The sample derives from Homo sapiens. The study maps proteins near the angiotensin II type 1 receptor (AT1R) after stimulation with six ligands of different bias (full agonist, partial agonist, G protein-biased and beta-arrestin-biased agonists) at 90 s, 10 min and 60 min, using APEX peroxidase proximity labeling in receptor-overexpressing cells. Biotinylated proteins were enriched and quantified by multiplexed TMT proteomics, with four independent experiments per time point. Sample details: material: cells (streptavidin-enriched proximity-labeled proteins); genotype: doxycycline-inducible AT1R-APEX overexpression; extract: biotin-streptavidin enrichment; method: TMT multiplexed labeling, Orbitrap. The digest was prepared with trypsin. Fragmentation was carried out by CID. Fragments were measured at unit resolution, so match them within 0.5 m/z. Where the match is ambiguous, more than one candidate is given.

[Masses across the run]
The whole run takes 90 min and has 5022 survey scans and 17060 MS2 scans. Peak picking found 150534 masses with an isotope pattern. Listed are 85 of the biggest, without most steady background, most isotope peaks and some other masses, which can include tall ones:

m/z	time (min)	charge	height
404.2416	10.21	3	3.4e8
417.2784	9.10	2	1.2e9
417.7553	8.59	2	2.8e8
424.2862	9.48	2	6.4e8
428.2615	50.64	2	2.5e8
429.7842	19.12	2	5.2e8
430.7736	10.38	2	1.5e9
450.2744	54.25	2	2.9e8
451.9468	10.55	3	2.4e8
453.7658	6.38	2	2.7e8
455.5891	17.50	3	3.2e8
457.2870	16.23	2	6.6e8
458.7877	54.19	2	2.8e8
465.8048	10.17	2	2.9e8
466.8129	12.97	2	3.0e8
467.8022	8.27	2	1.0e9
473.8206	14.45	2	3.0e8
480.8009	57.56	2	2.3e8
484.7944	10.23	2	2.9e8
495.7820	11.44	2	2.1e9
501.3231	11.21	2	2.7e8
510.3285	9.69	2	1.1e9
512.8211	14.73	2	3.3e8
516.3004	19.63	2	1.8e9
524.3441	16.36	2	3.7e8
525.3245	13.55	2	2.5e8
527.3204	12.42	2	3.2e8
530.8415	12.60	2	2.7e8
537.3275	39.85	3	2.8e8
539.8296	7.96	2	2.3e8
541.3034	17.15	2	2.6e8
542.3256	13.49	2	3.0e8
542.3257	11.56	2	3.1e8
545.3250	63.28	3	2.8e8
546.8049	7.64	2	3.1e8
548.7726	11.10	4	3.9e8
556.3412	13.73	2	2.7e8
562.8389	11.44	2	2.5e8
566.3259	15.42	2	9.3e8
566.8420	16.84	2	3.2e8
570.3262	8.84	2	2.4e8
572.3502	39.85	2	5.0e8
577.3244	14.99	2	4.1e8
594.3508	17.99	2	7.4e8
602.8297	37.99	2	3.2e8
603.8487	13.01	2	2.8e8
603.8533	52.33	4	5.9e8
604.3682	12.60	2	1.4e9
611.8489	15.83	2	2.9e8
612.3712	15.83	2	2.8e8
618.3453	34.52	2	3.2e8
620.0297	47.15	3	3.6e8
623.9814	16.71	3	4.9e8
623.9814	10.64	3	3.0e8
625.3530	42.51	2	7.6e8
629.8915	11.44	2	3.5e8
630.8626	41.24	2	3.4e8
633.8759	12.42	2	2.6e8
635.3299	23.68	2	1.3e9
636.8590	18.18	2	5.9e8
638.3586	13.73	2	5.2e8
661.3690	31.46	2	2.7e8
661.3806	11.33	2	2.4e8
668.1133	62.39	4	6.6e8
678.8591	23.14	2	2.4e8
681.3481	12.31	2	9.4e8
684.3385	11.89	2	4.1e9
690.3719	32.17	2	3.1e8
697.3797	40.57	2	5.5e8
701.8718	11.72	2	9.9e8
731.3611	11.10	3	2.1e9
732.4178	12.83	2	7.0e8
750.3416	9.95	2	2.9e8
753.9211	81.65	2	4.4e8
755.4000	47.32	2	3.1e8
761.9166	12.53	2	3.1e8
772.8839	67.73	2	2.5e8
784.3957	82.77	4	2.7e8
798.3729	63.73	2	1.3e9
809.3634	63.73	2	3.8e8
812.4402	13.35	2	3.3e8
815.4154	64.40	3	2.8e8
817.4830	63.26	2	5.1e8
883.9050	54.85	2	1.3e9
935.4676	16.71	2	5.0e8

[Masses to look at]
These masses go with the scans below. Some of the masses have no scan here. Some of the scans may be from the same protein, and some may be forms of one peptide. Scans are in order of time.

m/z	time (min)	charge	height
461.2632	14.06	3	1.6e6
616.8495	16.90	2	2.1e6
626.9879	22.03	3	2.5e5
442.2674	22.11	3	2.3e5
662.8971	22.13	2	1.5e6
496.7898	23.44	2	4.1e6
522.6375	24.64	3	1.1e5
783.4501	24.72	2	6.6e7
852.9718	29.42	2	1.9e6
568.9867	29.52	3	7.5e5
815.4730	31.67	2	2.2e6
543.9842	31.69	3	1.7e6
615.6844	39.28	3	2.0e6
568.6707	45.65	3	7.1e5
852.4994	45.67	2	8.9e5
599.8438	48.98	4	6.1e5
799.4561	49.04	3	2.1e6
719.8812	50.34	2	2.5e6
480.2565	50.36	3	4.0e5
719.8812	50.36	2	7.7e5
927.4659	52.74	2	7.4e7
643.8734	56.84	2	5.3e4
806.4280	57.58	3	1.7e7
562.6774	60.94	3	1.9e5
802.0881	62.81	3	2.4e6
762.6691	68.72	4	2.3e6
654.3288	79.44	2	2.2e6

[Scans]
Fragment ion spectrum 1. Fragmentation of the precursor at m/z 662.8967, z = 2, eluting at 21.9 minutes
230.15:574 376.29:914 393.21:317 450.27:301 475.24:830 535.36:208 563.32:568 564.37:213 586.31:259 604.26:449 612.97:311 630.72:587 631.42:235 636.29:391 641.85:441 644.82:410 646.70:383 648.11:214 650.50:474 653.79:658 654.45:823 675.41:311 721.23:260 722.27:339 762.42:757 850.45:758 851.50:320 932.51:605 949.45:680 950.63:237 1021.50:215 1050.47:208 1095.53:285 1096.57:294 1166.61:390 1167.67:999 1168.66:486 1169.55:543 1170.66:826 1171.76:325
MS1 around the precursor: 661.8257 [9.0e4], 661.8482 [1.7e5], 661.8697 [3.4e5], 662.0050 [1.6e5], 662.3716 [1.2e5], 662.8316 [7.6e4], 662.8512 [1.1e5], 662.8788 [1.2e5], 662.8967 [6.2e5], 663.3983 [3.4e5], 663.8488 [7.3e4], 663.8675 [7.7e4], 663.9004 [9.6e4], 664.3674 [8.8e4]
Leading candidate: (tmt)-YGLSAEVK(tmt) (99%)
Source protein: Calponin-3 (CNN3, Q15417) (or a close relative)
What each peak is:
230.15 574 unassigned
376.29 914 y1
393.21 317 b1
450.27 301 b2
475.24 830 y2
535.36 208 a3
563.32 568 b3
564.37 213 b3 isotope
586.31 259 y3-H2O
604.26 449 y3
612.97 311 unassigned
630.72 587 unassigned
631.42 235 unassigned
636.29 391 unassigned
641.85 441 unassigned
644.82 410 unassigned
646.70 383 unassigned
648.11 214 unassigned
650.50 474 unassigned
653.79 658 precursor-H2O 2+
654.45 823 unassigned
675.41 311 y4
721.23 260 b5
722.27 339 unassigned
762.42 757 y5
850.45 758 b6
851.50 320 b6 isotope
932.51 605 y7
949.45 680 b7
950.63 237 b7 isotope
1021.50 215 unassigned
1050.47 208 unassigned
1095.53 285 unassigned
1096.57 294 unassigned
1166.61 390 unassigned
1167.67 999 unassigned
1168.66 486 unassigned
1169.55 543 unassigned
1170.66 826 unassigned
1171.76 325 unassigned

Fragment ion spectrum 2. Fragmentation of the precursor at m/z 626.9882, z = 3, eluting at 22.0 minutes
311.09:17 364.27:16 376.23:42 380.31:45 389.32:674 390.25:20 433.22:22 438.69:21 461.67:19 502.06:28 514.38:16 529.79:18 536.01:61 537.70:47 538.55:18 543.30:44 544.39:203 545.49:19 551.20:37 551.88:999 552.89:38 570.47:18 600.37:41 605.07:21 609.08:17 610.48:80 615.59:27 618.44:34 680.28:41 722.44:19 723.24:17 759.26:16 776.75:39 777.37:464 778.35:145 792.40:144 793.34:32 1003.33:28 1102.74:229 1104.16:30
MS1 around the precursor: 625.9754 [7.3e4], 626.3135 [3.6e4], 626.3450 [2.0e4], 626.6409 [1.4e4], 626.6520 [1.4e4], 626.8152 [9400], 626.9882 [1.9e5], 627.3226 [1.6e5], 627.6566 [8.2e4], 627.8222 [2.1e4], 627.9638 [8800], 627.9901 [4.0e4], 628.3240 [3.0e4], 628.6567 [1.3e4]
Leading candidate: (tmt)-DC(cam)SSLPNVPGSC(cam)K(tmt) (99%)
Source protein: Ephrin type-B receptor 1 (EPHB1, P54762)
What each peak is:
311.09 17 unassigned
364.27 16 unassigned
376.23 42 y1
380.31 45 unassigned
389.32 674 y5 2+
390.25 20 unassigned
433.22 22 unassigned
438.69 21 y6 2+
461.67 19 unassigned
502.06 28 unassigned
514.38 16 unassigned
529.79 18 unassigned
536.01 61 unassigned
537.70 47 unassigned
538.55 18 unassigned
543.30 44 unassigned
544.39 203 y8 2+
545.49 19 unassigned
551.20 37 unassigned
551.88 999 b8 2+
552.89 38 unassigned
570.47 18 unassigned
600.37 41 b9 2+
605.07 21 unassigned
609.08 17 unassigned
610.48 80 unassigned
615.59 27 unassigned
618.44 34 unassigned
680.28 41 y4
722.44 19 unassigned
723.24 17 unassigned
759.26 16 unassigned
776.75 39 unassigned
777.37 464 y5
778.35 145 y5 isotope
792.40 144 b5
793.34 32 b5 isotope
1003.33 28 b7
1102.74 229 b8
1104.16 30 unassigned

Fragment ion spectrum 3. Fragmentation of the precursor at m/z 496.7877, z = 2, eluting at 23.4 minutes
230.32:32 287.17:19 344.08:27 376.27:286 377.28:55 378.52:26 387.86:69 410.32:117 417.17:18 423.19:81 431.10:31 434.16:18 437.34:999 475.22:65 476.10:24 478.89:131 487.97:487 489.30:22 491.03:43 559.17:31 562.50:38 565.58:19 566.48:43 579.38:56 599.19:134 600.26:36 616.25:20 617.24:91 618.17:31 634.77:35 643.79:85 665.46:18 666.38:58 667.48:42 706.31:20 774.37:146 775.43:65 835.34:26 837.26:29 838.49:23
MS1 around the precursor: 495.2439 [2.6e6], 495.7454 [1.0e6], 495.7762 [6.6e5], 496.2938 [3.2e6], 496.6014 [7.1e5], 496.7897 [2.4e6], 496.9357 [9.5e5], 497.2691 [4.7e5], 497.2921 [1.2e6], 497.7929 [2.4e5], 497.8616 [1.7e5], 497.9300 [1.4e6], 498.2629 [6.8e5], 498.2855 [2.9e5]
Leading candidate: (ac)-MLGSSVK(tmt) (99%)
Source protein: Neuron navigator 1 (NAV1, Q8NEY1)
What each peak is:
230.32 32 unassigned
287.17 19 b2
344.08 27 b3
376.27 286 y1
377.28 55 y1 isotope
378.52 26 unassigned
387.86 69 unassigned
410.32 117 y6 2+
417.17 18 unassigned
423.19 81 unassigned
431.10 31 b4
434.16 18 unassigned
437.34 999 unassigned
475.22 65 y2
476.10 24 y2 isotope
478.89 131 unassigned
487.97 487 precursor-H2O 2+
489.30 22 unassigned
491.03 43 unassigned
559.17 31 unassigned
562.50 38 y3
565.58 19 unassigned
566.48 43 unassigned
579.38 56 unassigned
599.19 134 b6-H2O
600.26 36 b6-H2O isotope
616.25 20 unassigned
617.24 91 b6
618.17 31 b6 isotope
634.77 35 unassigned
643.79 85 unassigned
665.46 18 unassigned
666.38 58 unassigned
667.48 42 unassigned
706.31 20 y5
774.37 146 unassigned
775.43 65 unassigned
835.34 26 unassigned
837.26 29 unassigned
838.49 23 unassigned

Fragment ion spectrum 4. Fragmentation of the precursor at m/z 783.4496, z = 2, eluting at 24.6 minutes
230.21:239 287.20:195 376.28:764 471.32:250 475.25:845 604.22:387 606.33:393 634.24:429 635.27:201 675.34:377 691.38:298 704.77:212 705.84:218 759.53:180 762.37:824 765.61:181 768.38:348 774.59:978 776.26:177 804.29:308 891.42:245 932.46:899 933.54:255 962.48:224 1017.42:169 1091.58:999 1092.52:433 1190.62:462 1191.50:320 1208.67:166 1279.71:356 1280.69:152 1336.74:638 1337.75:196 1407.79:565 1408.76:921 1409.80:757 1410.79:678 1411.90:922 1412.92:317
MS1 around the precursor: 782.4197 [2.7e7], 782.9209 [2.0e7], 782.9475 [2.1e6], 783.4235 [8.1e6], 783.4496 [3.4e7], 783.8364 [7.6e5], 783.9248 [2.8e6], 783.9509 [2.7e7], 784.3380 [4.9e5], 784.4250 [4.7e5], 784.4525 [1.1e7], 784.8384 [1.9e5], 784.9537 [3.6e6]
Compared with scan 1, the neutral mass is about 241.11 Da heavier. Shared peaks include scan 1's y1, y2, y3, y4, y5 and y7. Shifted by that mass: that scan's b1 to 634.24 (b4 here), b2 to 691.38 (b5 here), b3 to 804.29 (b6 here), b5 to 962.48 (b8 here), b6 to 1091.58 (b9 here).
Leading candidate: (tmt)-GPSYGLSAEVK(tmt) (99%)
Source protein: Calponin-3 (CNN3, Q15417) (or a close relative)
What each peak is:
230.21 239 unassigned
287.20 195 b1
376.28 764 y1
471.32 250 b3
475.25 845 y2
604.22 387 y3
606.33 393 unassigned
634.24 429 b4
635.27 201 b4 isotope
675.34 377 y4
691.38 298 b5
704.77 212 unassigned
705.84 218 unassigned
759.53 180 unassigned
762.37 824 y5
765.61 181 unassigned
768.38 348 unassigned
774.59 978 precursor-H2O 2+
776.26 177 unassigned
804.29 308 b6
891.42 245 b7
932.46 899 y7
933.54 255 y7 isotope
962.48 224 b8
1017.42 169 unassigned
1091.58 999 b9
1092.52 433 b9 isotope
1190.62 462 b10
1191.50 320 b10 isotope
1208.67 166 unassigned
1279.71 356 y10
1280.69 152 y10 isotope
1336.74 638 unassigned
1337.75 196 unassigned
1407.79 565 unassigned
1408.76 921 unassigned
1409.80 757 unassigned
1410.79 678 unassigned
1411.90 922 unassigned
1412.92 317 unassigned

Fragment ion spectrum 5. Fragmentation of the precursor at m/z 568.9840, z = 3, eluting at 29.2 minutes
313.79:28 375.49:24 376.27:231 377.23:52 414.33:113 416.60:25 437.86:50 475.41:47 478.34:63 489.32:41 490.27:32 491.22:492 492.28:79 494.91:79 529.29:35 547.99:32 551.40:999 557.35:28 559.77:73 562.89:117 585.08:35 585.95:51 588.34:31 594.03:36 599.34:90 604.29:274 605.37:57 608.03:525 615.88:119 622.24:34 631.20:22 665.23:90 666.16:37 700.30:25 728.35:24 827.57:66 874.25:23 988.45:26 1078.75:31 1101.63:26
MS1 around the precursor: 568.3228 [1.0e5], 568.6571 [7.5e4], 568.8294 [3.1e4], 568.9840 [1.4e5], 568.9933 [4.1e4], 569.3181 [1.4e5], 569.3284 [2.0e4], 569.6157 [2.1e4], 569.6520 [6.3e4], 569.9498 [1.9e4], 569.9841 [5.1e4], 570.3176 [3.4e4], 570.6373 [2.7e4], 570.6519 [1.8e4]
Leading candidate: (tmt)-C(cam)LQNENLIDK(tmt) (99%)
Source protein: Protein transport protein Sec16A (SEC16A, O15027)
What each peak is:
313.79 28 unassigned
375.49 24 unassigned
376.27 231 y1
377.23 52 y1 isotope
414.33 113 unassigned
416.60 25 unassigned
437.86 50 b5 2+
475.41 47 unassigned
478.34 63 unassigned
489.32 41 unassigned
490.27 32 unassigned
491.22 492 y2
492.28 79 y2 isotope
494.91 79 b6 2+
529.29 35 unassigned
547.99 32 unassigned
551.40 999 b7 2+
557.35 28 unassigned
559.77 73 unassigned
562.89 117 precursor-H2O 3+
585.08 35 unassigned
585.95 51 unassigned
588.34 31 unassigned
594.03 36 unassigned
599.34 90 unassigned
604.29 274 y3
605.37 57 y3 isotope
608.03 525 b8 2+
615.88 119 unassigned
622.24 34 unassigned
631.20 22 b3
665.23 90 b9 2+
666.16 37 unassigned
700.30 25 unassigned
728.35 24 b4-NH3
827.57 66 unassigned
874.25 23 b5
988.45 26 b6
1078.75 31 unassigned
1101.63 26 b7

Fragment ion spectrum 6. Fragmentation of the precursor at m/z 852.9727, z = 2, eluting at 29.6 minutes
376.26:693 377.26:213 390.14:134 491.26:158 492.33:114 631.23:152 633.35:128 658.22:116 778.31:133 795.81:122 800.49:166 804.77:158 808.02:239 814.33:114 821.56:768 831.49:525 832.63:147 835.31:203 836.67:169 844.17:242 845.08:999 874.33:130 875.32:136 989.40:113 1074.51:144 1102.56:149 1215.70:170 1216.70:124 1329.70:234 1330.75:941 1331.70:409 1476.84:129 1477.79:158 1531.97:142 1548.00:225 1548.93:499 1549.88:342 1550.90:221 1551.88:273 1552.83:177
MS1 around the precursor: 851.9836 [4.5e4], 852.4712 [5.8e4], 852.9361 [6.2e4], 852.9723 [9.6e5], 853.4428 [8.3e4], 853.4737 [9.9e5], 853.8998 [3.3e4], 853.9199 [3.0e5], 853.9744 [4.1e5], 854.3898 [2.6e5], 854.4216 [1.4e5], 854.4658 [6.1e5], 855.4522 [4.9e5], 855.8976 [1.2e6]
The same neutral mass as scan 5, at another charge and at about the same time. Recurring here: that scan's b3, b5, y1 and y2.
Leading candidate: (tmt)-C(cam)LQNENLIDK(tmt) (99%)
Source protein: Protein transport protein Sec16A (SEC16A, O15027)
What each peak is:
376.26 693 y1
377.26 213 y1 isotope
390.14 134 b1
491.26 158 y2
492.33 114 unassigned
631.23 152 b3
633.35 128 unassigned
658.22 116 unassigned
778.31 133 unassigned
795.81 122 unassigned
800.49 166 unassigned
804.77 158 unassigned
808.02 239 unassigned
814.33 114 unassigned
821.56 768 unassigned
831.49 525 y5
832.63 147 y5 isotope
835.31 203 unassigned
836.67 169 unassigned
844.17 242 precursor-H2O 2+
845.08 999 unassigned
874.33 130 b5
875.32 136 unassigned
989.40 113 unassigned
1074.51 144 y7
1102.56 149 unassigned
1215.70 170 unassigned
1216.70 124 unassigned
1329.70 234 b9
1330.75 941 unassigned
1331.70 409 unassigned
1476.84 129 unassigned
1477.79 158 unassigned
1531.97 142 unassigned
1548.00 225 unassigned
1548.93 499 unassigned
1549.88 342 unassigned
1550.90 221 unassigned
1551.88 273 unassigned
1552.83 177 unassigned

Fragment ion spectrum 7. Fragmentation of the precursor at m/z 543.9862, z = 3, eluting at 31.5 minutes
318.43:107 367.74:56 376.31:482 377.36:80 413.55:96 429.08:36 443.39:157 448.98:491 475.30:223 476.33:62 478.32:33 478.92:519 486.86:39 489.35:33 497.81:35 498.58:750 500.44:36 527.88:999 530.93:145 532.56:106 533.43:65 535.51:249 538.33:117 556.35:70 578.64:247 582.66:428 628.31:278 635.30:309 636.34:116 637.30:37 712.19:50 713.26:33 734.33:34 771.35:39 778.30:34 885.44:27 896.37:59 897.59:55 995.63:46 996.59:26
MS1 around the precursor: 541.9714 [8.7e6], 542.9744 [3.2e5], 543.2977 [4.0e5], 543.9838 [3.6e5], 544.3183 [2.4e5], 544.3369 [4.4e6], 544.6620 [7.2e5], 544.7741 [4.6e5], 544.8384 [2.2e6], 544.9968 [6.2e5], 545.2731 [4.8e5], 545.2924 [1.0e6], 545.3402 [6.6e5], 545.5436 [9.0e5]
Leading candidate: (tmt)-QPGLAEAVC(cam)VK(tmt) (95%)
Source protein: Rho family-interacting cell polarization regulator 1 (RIPOR1, Q6ZS17)
What each peak is:
318.43 107 y3 2+
367.74 56 y4 2+
376.31 482 y1
377.36 80 y1 isotope
413.55 96 b6 2+
429.08 36 unassigned
443.39 157 unassigned
448.98 491 b7 2+
475.30 223 y2
476.33 62 y2 isotope
478.32 33 unassigned
478.92 519 unassigned
486.86 39 unassigned
489.35 33 b8-H2O 2+
497.81 35 unassigned
498.58 750 b8 2+
500.44 36 unassigned
527.88 999 unassigned
530.93 145 unassigned
532.56 106 unassigned
533.43 65 unassigned
535.51 249 unassigned
538.33 117 precursor-H2O 3+
556.35 70 unassigned
578.64 247 b9 2+
582.66 428 unassigned
628.31 278 unassigned
635.30 309 y3
636.34 116 y3 isotope
637.30 37 unassigned
712.19 50 unassigned
713.26 33 unassigned
734.33 34 y4
771.35 39 unassigned
778.30 34 unassigned
885.44 27 unassigned
896.37 59 b7
897.59 55 unassigned
995.63 46 b8
996.59 26 b8 isotope

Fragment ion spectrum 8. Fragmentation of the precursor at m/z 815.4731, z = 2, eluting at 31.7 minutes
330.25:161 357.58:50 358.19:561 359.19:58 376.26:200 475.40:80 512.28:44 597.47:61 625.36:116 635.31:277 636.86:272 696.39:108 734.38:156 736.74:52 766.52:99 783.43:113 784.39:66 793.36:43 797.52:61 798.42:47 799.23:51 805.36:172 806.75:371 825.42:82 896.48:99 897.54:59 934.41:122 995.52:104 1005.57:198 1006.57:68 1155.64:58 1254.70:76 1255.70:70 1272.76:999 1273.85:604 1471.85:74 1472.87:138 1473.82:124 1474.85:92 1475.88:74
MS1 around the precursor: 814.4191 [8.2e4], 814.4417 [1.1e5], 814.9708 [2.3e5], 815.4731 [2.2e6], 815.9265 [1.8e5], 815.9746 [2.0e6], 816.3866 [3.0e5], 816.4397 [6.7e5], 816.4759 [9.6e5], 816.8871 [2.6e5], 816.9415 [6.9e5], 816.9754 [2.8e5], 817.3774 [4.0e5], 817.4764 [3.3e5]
Same neutral mass as scan 7, at another charge and at about the same time. Recurring here: that scan's b7, b8, y1, y2, y3 and y4.
Leading candidate: (tmt)-QPGLAEAVC(cam)VK(tmt) (99%)
Source protein: Rho family-interacting cell polarization regulator 1 (RIPOR1, Q6ZS17)
What each peak is:
330.25 161 a1
357.58 50 unassigned
358.19 561 b1
359.19 58 unassigned
376.26 200 y1
475.40 80 y2
512.28 44 b3
597.47 61 a4
625.36 116 b4
635.31 277 y3
636.86 272 y10 2+
696.39 108 b5
734.38 156 y4
736.74 52 unassigned
766.52 99 unassigned
783.43 113 unassigned
784.39 66 unassigned
793.36 43 unassigned
797.52 61 a6
798.42 47 unassigned
799.23 51 unassigned
805.36 172 y5
806.75 371 precursor-H2O 2+
825.42 82 b6
896.48 99 b7
897.54 59 b7 isotope
934.41 122 y6
995.52 104 b8
1005.57 198 y7
1006.57 68 y7 isotope
1155.64 58 b9
1254.70 76 unassigned
1255.70 70 unassigned
1272.76 999 y10
1273.85 604 y10 isotope
1471.85 74 unassigned
1472.87 138 unassigned
1473.82 124 unassigned
1474.85 92 unassigned
1475.88 74 unassigned

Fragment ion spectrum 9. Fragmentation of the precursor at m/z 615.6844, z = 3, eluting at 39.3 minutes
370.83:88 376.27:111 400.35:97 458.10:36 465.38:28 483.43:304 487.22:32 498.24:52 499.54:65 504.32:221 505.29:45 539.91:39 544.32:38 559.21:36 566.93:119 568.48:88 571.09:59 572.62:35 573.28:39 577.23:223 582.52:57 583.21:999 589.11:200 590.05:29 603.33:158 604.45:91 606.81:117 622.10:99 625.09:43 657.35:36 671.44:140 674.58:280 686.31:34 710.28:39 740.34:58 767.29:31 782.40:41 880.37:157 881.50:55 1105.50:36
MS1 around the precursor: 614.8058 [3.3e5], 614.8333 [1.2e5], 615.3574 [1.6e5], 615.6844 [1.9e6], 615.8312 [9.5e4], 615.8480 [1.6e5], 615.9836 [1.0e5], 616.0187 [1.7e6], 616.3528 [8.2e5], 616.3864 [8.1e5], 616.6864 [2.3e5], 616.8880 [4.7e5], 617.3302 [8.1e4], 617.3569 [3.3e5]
Leading candidate: (tmt)-S(ph)TVLGLPQHVQK(tmt) (65%); (tmt)-ST(ph)VLGLPQHVQK(tmt) (30%)
Source protein: NHS-like protein 3 (NHSL3, Q9P206)
What each peak is for the leading candidate:
370.83 88 y4 2+
376.27 111 y1
400.35 97 b2-H3PO4
458.10 36 unassigned
465.38 28 unassigned
483.43 304 y6 2+
487.22 32 y2-NH3
498.24 52 b2
499.54 65 unassigned
504.32 221 y2
505.29 45 y2 isotope
539.91 39 y7 2+
544.32 38 b8-H2O 2+
559.21 36 unassigned
566.93 119 unassigned
568.48 88 y8 2+
571.09 59 unassigned
572.62 35 unassigned
573.28 39 b9-H3PO4 2+
577.23 223 unassigned
582.52 57 unassigned
583.21 999 precursor-H3PO4 3+
589.11 200 unassigned
590.05 29 unassigned
603.33 158 y3
604.45 91 unassigned
606.81 117 unassigned
622.10 99 b9 2+ or b10-H3PO4 2+
625.09 43 y9 2+
657.35 36 unassigned
671.44 140 b10 2+
674.58 280 y10 2+
686.31 34 b11-H3PO4 2+
710.28 39 b4
740.34 58 y4
767.29 31 b5
782.40 41 b6-H3PO4
880.37 157 b6
881.50 55 b6 isotope
1105.50 36 b8

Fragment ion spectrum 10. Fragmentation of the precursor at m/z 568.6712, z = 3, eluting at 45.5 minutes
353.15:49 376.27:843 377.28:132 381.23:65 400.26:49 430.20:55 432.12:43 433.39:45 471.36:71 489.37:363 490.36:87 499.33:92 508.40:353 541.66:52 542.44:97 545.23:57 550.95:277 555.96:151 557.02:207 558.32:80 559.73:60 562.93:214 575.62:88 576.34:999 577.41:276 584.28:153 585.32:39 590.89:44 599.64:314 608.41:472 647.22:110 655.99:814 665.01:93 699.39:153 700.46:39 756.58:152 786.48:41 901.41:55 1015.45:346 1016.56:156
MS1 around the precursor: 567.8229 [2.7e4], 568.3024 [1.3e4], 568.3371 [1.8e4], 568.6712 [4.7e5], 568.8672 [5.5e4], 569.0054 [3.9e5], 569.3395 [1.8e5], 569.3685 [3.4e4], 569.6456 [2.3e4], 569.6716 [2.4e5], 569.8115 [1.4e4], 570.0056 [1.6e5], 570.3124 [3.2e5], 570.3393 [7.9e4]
Leading candidate: (tmt)-AVALDSDNISLK(tmt) (99%)
Source protein: Neuron navigator 1 (NAV1, Q8NEY1)
What each peak is:
353.15 49 unassigned
376.27 843 y1
377.28 132 y1 isotope
381.23 65 unassigned
400.26 49 b2
430.20 55 unassigned
432.12 43 unassigned
433.39 45 unassigned
471.36 71 unassigned
489.37 363 y2
490.36 87 y2 isotope
499.33 92 b8-H2O 2+
508.40 353 b8 2+
541.66 52 unassigned
542.44 97 unassigned
545.23 57 unassigned
550.95 277 unassigned
555.96 151 b9-H2O 2+
557.02 207 unassigned
558.32 80 y3-H2O
559.73 60 unassigned
562.93 214 precursor-H2O 3+
575.62 88 unassigned
576.34 999 y3
577.41 276 y3 isotope
584.28 153 b4
585.32 39 b4 isotope
590.89 44 unassigned
599.64 314 unassigned
608.41 472 b10 2+
647.22 110 unassigned
655.99 814 b11-H2O 2+
665.01 93 b11 2+
699.39 153 b5
700.46 39 b5 isotope
756.58 152 unassigned
786.48 41 unassigned
901.41 55 b7
1015.45 346 b8
1016.56 156 b8 isotope

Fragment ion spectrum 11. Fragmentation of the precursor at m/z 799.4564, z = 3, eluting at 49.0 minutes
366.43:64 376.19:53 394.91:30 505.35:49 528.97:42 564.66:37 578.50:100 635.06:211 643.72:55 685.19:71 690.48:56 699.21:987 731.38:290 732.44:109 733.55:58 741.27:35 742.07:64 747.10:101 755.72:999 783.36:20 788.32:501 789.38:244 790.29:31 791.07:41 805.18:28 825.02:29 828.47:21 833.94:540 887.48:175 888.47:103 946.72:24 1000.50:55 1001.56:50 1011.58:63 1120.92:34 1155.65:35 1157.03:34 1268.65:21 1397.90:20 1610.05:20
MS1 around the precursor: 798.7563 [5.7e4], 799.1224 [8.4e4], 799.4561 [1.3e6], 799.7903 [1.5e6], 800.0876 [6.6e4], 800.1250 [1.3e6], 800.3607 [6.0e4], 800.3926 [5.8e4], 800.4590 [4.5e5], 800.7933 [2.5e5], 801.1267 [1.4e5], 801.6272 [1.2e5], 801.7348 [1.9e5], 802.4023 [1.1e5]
Leading candidate: (tmt)-RELAENGGVLQLVGPEEK(tmt) (99%)
Source protein: NHS-like protein 3 (NHSL3, Q9P206)
What each peak is:
366.43 64 unassigned
376.19 53 y1
394.91 30 unassigned
505.35 49 y2
528.97 42 unassigned
564.66 37 y8 2+
578.50 100 b9 2+
635.06 211 b10 2+
643.72 55 unassigned
685.19 71 unassigned
690.48 56 unassigned
699.21 987 y11 2+ or b11 2+
731.38 290 y4
732.44 109 y4 isotope
733.55 58 unassigned
741.27 35 unassigned
742.07 64 unassigned
747.10 101 unassigned
755.72 999 b12 2+
783.36 20 unassigned
788.32 501 y5
789.38 244 y5 isotope
790.29 31 unassigned
791.07 41 unassigned
805.18 28 b13 2+
825.02 29 unassigned
828.47 21 b5
833.94 540 b14 2+
887.48 175 y6
888.47 103 y6 isotope
946.72 24 b16 2+
1000.50 55 y7
1001.56 50 unassigned
1011.58 63 unassigned
1120.92 34 unassigned
1155.65 35 b9
1157.03 34 unassigned
1268.65 21 b10
1397.90 20 unassigned
1610.05 20 unassigned

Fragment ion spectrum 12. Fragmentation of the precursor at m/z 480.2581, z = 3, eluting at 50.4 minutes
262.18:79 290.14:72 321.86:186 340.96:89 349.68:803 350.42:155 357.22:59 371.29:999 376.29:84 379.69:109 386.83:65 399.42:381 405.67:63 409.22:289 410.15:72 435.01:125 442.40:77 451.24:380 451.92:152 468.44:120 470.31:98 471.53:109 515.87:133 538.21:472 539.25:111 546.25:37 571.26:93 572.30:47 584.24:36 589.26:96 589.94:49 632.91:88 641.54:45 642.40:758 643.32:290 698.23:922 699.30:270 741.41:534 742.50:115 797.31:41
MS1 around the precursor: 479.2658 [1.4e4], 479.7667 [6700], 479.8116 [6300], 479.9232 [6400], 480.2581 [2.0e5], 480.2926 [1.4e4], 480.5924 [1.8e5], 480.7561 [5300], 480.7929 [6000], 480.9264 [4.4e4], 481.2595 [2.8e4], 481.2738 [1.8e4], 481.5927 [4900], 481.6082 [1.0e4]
Leading candidate: (tmt)-VLEAVC(cam)EFSR (99%)
Source protein: Rho family-interacting cell polarization regulator 1 (RIPOR1, Q6ZS17)
What each peak is:
262.18 79 y2
290.14 72 unassigned
321.86 186 unassigned
340.96 89 unassigned
349.68 803 y5 2+
350.42 155 unassigned
357.22 59 unassigned
371.29 999 b5 2+
376.29 84 unassigned
379.69 109 unassigned
386.83 65 unassigned
399.42 381 y6 2+
405.67 63 unassigned
409.22 289 y3
410.15 72 y3 isotope
435.01 125 y7 2+
442.40 77 unassigned
451.24 380 b6 2+
451.92 152 unassigned
468.44 120 unassigned
470.31 98 unassigned
471.53 109 unassigned
515.87 133 b7 2+
538.21 472 y4
539.25 111 y4 isotope
546.25 37 unassigned
571.26 93 b3
572.30 47 unassigned
584.24 36 unassigned
589.26 96 b8 2+
589.94 49 unassigned
632.91 88 b9 2+
641.54 45 unassigned
642.40 758 b4
643.32 290 b4 isotope
698.23 922 y5
699.30 270 y5 isotope
741.41 534 b5
742.50 115 b5 isotope
797.31 41 y6

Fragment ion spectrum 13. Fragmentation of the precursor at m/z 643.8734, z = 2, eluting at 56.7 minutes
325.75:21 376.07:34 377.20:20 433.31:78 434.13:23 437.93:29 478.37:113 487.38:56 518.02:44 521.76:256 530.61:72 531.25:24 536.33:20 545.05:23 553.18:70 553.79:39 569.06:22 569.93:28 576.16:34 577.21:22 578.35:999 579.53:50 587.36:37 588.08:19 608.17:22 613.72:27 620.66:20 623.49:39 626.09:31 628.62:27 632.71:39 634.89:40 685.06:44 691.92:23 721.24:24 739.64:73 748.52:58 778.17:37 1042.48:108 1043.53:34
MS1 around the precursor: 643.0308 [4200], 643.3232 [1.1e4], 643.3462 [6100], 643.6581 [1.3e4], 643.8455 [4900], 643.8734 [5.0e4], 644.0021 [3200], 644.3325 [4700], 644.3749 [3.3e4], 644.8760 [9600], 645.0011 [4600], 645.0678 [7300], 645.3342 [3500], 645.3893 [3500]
Leading candidate: no confident match

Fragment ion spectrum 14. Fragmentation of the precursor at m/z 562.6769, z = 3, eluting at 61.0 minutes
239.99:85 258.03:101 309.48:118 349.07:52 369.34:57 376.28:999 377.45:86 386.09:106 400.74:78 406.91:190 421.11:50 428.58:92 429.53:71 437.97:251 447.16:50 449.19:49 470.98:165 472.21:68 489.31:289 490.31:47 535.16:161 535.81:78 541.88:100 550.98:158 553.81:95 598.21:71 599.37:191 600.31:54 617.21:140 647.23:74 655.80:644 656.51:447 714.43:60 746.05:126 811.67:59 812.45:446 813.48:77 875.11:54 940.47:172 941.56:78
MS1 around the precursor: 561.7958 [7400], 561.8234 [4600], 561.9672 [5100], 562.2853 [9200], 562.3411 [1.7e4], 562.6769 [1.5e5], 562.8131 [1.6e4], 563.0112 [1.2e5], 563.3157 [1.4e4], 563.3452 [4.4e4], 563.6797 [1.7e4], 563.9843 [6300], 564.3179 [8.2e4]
Leading candidate: (tmt)-LEQLVQEQLK(tmt) (99%)
Source protein: Bcl-2-like protein 12 (BCL2L12, Q9HB09)
What each peak is:
239.99 85 unassigned
258.03 101 unassigned
309.48 118 y3 2+
349.07 52 unassigned
369.34 57 unassigned
376.28 999 y1
377.45 86 y1 isotope
386.09 106 unassigned
400.74 78 unassigned
406.91 190 b5 2+
421.11 50 unassigned
428.58 92 unassigned
429.53 71 unassigned
437.97 251 y5 2+
447.16 50 unassigned
449.19 49 unassigned
470.98 165 b6 2+
472.21 68 unassigned
489.31 289 y2
490.31 47 y2 isotope
535.16 161 b7 2+ or y7-H2O 2+
535.81 78 unassigned
541.88 100 unassigned
550.98 158 unassigned
553.81 95 unassigned
598.21 71 unassigned
599.37 191 b8 2+ or y3-H2O
600.31 54 unassigned
617.21 140 y3
647.23 74 unassigned
655.80 644 b9 2+
656.51 447 unassigned
714.43 60 unassigned
746.05 126 unassigned
811.67 59 unassigned
812.45 446 b5
813.48 77 b5 isotope
875.11 54 unassigned
940.47 172 b6
941.56 78 b6 isotope

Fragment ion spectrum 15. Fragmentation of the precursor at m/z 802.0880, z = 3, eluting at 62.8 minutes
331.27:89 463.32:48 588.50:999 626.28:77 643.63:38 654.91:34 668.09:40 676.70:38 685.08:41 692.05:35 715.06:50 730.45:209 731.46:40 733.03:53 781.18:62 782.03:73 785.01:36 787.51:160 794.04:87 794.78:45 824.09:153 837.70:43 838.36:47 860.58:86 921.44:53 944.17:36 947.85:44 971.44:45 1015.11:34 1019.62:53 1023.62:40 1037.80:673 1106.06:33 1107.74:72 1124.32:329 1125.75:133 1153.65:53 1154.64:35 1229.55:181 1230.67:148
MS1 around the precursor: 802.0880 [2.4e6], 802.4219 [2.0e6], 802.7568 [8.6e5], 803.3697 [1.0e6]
Leading candidate: no reliable match

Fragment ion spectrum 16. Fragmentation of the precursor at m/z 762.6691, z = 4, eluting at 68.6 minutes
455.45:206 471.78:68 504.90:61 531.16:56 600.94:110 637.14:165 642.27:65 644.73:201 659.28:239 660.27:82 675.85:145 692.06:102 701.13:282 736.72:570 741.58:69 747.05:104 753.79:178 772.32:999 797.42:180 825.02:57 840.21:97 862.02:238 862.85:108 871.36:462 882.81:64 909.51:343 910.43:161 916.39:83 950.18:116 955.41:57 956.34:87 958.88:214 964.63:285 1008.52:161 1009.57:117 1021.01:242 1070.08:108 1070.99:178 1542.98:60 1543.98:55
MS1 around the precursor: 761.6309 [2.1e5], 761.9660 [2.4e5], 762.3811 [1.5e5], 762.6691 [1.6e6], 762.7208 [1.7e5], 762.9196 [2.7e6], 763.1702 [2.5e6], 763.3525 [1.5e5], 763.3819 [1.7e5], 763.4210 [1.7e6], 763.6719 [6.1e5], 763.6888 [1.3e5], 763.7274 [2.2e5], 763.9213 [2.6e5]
Leading candidate: (tmt)-EK(tmt)PEEESLAAPTWLVHLQQVER (99%)
Source protein: Protein transport protein Sec16A (SEC16A, O15027)
What each peak is:
455.45 206 y7 2+
471.78 68 b4 2+
504.90 61 y8 2+
531.16 56 y4
600.94 110 b6 2+
637.14 165 unassigned
642.27 65 y5-NH3
644.73 201 b7 2+
659.28 239 y5
660.27 82 y5 isotope
675.85 145 unassigned
692.06 102 unassigned
701.13 282 b8 2+
736.72 570 b9 2+
741.58 69 unassigned
747.05 104 unassigned
753.79 178 unassigned
772.32 999 y6
797.42 180 b17 3+
825.02 57 unassigned
840.21 97 unassigned
862.02 238 b12-H2O 2+
862.85 108 unassigned
871.36 462 b12 2+
882.81 64 b19 3+
909.51 343 y7
910.43 161 y7 isotope
916.39 83 unassigned
950.18 116 unassigned
955.41 57 unassigned
956.34 87 unassigned
958.88 214 unassigned
964.63 285 unassigned
1008.52 161 y8
1009.57 117 y8 isotope
1021.01 242 b14 2+
1070.08 108 b15 2+
1070.99 178 unassigned
1542.98 60 b10
1543.98 55 b10 isotope

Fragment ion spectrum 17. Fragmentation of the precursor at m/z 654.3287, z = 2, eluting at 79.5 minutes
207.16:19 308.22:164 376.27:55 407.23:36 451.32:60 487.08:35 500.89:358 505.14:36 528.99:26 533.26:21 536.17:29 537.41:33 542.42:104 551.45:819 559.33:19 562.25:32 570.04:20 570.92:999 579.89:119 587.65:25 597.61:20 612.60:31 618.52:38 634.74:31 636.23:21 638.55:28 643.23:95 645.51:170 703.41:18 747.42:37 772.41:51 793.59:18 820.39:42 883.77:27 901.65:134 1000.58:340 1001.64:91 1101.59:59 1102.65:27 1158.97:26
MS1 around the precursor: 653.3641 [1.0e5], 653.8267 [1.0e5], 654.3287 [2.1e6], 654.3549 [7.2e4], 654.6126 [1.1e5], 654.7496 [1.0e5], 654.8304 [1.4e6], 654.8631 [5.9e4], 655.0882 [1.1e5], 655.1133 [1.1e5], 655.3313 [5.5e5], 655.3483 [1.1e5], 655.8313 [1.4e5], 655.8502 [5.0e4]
Leading candidate: (tmt)-NWIEEVTGM (99%)
Source protein: Calponin-3 (CNN3, Q15417)
What each peak is:
207.16 19 y2
308.22 164 y3
376.27 55 unassigned
407.23 36 y4
451.32 60 unassigned
487.08 35 unassigned
500.89 358 unassigned
505.14 36 unassigned
528.99 26 unassigned
533.26 21 unassigned
536.17 29 y5
537.41 33 unassigned
542.42 104 unassigned
551.45 819 unassigned
559.33 19 unassigned
562.25 32 unassigned
570.04 20 unassigned
570.92 999 unassigned
579.89 119 unassigned
587.65 25 unassigned
597.61 20 unassigned
612.60 31 unassigned
618.52 38 unassigned
634.74 31 unassigned
636.23 21 unassigned
638.55 28 unassigned
643.23 95 b3
645.51 170 precursor-H2O 2+
703.41 18 unassigned
747.42 37 unassigned
772.41 51 b4
793.59 18 unassigned
820.39 42 unassigned
883.77 27 unassigned
901.65 134 b5
1000.58 340 b6
1001.64 91 b6 isotope
1101.59 59 b7
1102.65 27 b7 isotope
1158.97 26 unassigned

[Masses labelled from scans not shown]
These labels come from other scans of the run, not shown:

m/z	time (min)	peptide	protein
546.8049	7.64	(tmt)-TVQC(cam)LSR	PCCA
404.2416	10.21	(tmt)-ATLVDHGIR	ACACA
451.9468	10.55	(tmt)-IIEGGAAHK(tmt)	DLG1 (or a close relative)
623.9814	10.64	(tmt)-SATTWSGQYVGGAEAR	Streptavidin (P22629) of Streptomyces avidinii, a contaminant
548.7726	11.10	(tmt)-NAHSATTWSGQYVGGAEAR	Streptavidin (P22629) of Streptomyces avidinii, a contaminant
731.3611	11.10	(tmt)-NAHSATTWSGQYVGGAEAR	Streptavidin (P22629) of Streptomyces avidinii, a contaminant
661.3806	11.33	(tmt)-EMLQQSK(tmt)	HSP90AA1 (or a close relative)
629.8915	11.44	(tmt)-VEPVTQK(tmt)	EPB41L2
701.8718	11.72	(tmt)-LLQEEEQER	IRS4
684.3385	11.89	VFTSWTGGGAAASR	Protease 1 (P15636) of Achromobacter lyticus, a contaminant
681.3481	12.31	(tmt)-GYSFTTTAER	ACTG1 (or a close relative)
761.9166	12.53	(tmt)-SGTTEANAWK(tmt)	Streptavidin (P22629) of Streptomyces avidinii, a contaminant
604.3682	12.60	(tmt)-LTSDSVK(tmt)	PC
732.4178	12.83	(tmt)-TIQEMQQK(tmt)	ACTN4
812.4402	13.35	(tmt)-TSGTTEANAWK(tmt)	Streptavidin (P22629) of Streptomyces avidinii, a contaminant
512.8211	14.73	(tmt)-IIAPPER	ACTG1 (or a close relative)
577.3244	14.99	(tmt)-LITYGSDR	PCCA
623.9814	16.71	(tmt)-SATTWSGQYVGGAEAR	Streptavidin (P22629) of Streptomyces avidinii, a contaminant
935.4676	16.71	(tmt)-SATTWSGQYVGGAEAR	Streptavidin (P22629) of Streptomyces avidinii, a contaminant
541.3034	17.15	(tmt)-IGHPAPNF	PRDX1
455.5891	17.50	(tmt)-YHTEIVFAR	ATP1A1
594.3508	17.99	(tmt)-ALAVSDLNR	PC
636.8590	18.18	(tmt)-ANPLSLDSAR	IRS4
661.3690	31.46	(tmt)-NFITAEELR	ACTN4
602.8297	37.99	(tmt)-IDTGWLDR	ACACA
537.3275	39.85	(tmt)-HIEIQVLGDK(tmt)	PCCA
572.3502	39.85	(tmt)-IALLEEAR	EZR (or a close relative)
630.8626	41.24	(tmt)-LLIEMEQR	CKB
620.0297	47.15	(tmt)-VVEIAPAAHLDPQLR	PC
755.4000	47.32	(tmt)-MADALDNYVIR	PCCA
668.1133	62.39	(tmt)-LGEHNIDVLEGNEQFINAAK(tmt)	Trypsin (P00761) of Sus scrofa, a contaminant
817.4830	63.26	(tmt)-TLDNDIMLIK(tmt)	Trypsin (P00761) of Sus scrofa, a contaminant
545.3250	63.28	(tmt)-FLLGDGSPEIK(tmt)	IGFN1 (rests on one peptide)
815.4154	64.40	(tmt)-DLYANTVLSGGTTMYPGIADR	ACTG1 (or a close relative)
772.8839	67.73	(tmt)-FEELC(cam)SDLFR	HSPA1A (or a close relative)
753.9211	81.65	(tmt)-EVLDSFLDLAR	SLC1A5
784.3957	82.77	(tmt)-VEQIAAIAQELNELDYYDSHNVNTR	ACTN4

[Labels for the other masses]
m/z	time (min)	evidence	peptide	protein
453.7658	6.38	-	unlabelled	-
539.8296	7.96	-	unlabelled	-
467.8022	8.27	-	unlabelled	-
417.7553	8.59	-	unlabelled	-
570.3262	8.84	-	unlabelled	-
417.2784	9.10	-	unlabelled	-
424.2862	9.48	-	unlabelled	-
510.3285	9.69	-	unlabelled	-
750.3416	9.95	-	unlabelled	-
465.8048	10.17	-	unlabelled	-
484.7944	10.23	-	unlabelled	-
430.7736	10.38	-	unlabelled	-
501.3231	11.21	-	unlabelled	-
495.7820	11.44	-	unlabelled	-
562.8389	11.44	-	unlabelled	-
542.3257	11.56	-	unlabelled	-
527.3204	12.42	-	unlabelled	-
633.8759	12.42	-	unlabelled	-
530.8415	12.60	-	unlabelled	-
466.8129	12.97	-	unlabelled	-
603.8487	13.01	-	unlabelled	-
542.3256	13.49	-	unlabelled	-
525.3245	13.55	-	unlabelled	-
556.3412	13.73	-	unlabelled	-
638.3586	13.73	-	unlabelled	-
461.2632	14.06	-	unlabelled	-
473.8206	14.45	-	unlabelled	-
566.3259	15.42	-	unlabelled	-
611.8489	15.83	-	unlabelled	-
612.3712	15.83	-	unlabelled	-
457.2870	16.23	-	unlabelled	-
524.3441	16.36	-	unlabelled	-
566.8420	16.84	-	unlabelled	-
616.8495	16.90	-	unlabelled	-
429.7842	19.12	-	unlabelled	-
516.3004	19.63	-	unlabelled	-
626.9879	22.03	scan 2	(tmt)-DC(cam)SSLPNVPGSC(cam)K(tmt)	EPHB1
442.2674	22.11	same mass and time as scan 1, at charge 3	(tmt)-YGLSAEVK(tmt)	CNN3 (or a close relative)
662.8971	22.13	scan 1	(tmt)-YGLSAEVK(tmt)	CNN3 (or a close relative)
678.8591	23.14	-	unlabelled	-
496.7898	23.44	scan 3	(ac)-MLGSSVK(tmt)	NAV1
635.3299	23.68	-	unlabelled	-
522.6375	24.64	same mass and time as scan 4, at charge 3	(tmt)-GPSYGLSAEVK(tmt)	CNN3 (or a close relative)
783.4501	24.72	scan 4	(tmt)-GPSYGLSAEVK(tmt)	CNN3 (or a close relative)
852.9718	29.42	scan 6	(tmt)-C(cam)LQNENLIDK(tmt)	SEC16A
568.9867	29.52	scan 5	(tmt)-C(cam)LQNENLIDK(tmt)	SEC16A
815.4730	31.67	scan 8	(tmt)-QPGLAEAVC(cam)VK(tmt)	RIPOR1
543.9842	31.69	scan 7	(tmt)-QPGLAEAVC(cam)VK(tmt)	RIPOR1
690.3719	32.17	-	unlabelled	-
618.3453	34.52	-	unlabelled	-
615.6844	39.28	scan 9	(tmt)-S(ph)TVLGLPQHVQK(tmt) (site uncertain)	NHSL3
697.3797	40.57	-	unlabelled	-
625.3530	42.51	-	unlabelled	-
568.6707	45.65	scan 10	(tmt)-AVALDSDNISLK(tmt)	NAV1
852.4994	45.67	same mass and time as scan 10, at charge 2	(tmt)-AVALDSDNISLK(tmt)	NAV1
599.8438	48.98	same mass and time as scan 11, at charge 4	(tmt)-RELAENGGVLQLVGPEEK(tmt)	NHSL3
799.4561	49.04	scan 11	(tmt)-RELAENGGVLQLVGPEEK(tmt)	NHSL3
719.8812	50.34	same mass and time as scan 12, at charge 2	(tmt)-VLEAVC(cam)EFSR	RIPOR1
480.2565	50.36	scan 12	(tmt)-VLEAVC(cam)EFSR	RIPOR1
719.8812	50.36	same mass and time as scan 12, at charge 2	(tmt)-VLEAVC(cam)EFSR	RIPOR1
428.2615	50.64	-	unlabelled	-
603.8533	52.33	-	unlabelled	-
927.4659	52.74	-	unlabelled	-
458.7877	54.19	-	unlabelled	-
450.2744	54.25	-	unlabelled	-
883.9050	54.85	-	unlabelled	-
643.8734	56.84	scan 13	unlabelled	-
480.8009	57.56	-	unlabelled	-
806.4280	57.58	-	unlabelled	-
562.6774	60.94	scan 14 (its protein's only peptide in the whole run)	(tmt)-LEQLVQEQLK(tmt)	BCL2L12 (rests on one peptide)
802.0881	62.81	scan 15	unlabelled	-
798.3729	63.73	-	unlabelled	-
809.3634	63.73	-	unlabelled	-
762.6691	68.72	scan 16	(tmt)-EK(tmt)PEEESLAAPTWLVHLQQVER	SEC16A
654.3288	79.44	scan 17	(tmt)-NWIEEVTGM	CNN3

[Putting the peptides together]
- Scans 1, 4 and 17: 3 peptides of Calponin-3 (CNN3, Q15417). These scans cover residues 7-17 and 34-42 of its 329 residues. 2 of the peptides could also come from a close relative.
- Scans 3 and 10: 2 peptides of Neuron navigator 1 (NAV1, Q8NEY1). These scans cover residues 1-7 and 745-756 of its 1877 residues.
- Scans 5, 6 and 16: 2 peptides of Protein transport protein Sec16A (SEC16A, O15027). These scans cover residues 1522-1531 and 1864-1885 of its 2357 residues.
- Scans 7, 8 and 12: 2 peptides of Rho family-interacting cell polarization regulator 1 (RIPOR1, Q6ZS17). These scans cover residues 940-949 and 1008-1018 of its 1223 residues.
- Scans 9 and 11: 2 peptides of NHS-like protein 3 (NHSL3, Q9P206). These scans cover residues 161-172 and 1005-1022 of its 1035 residues.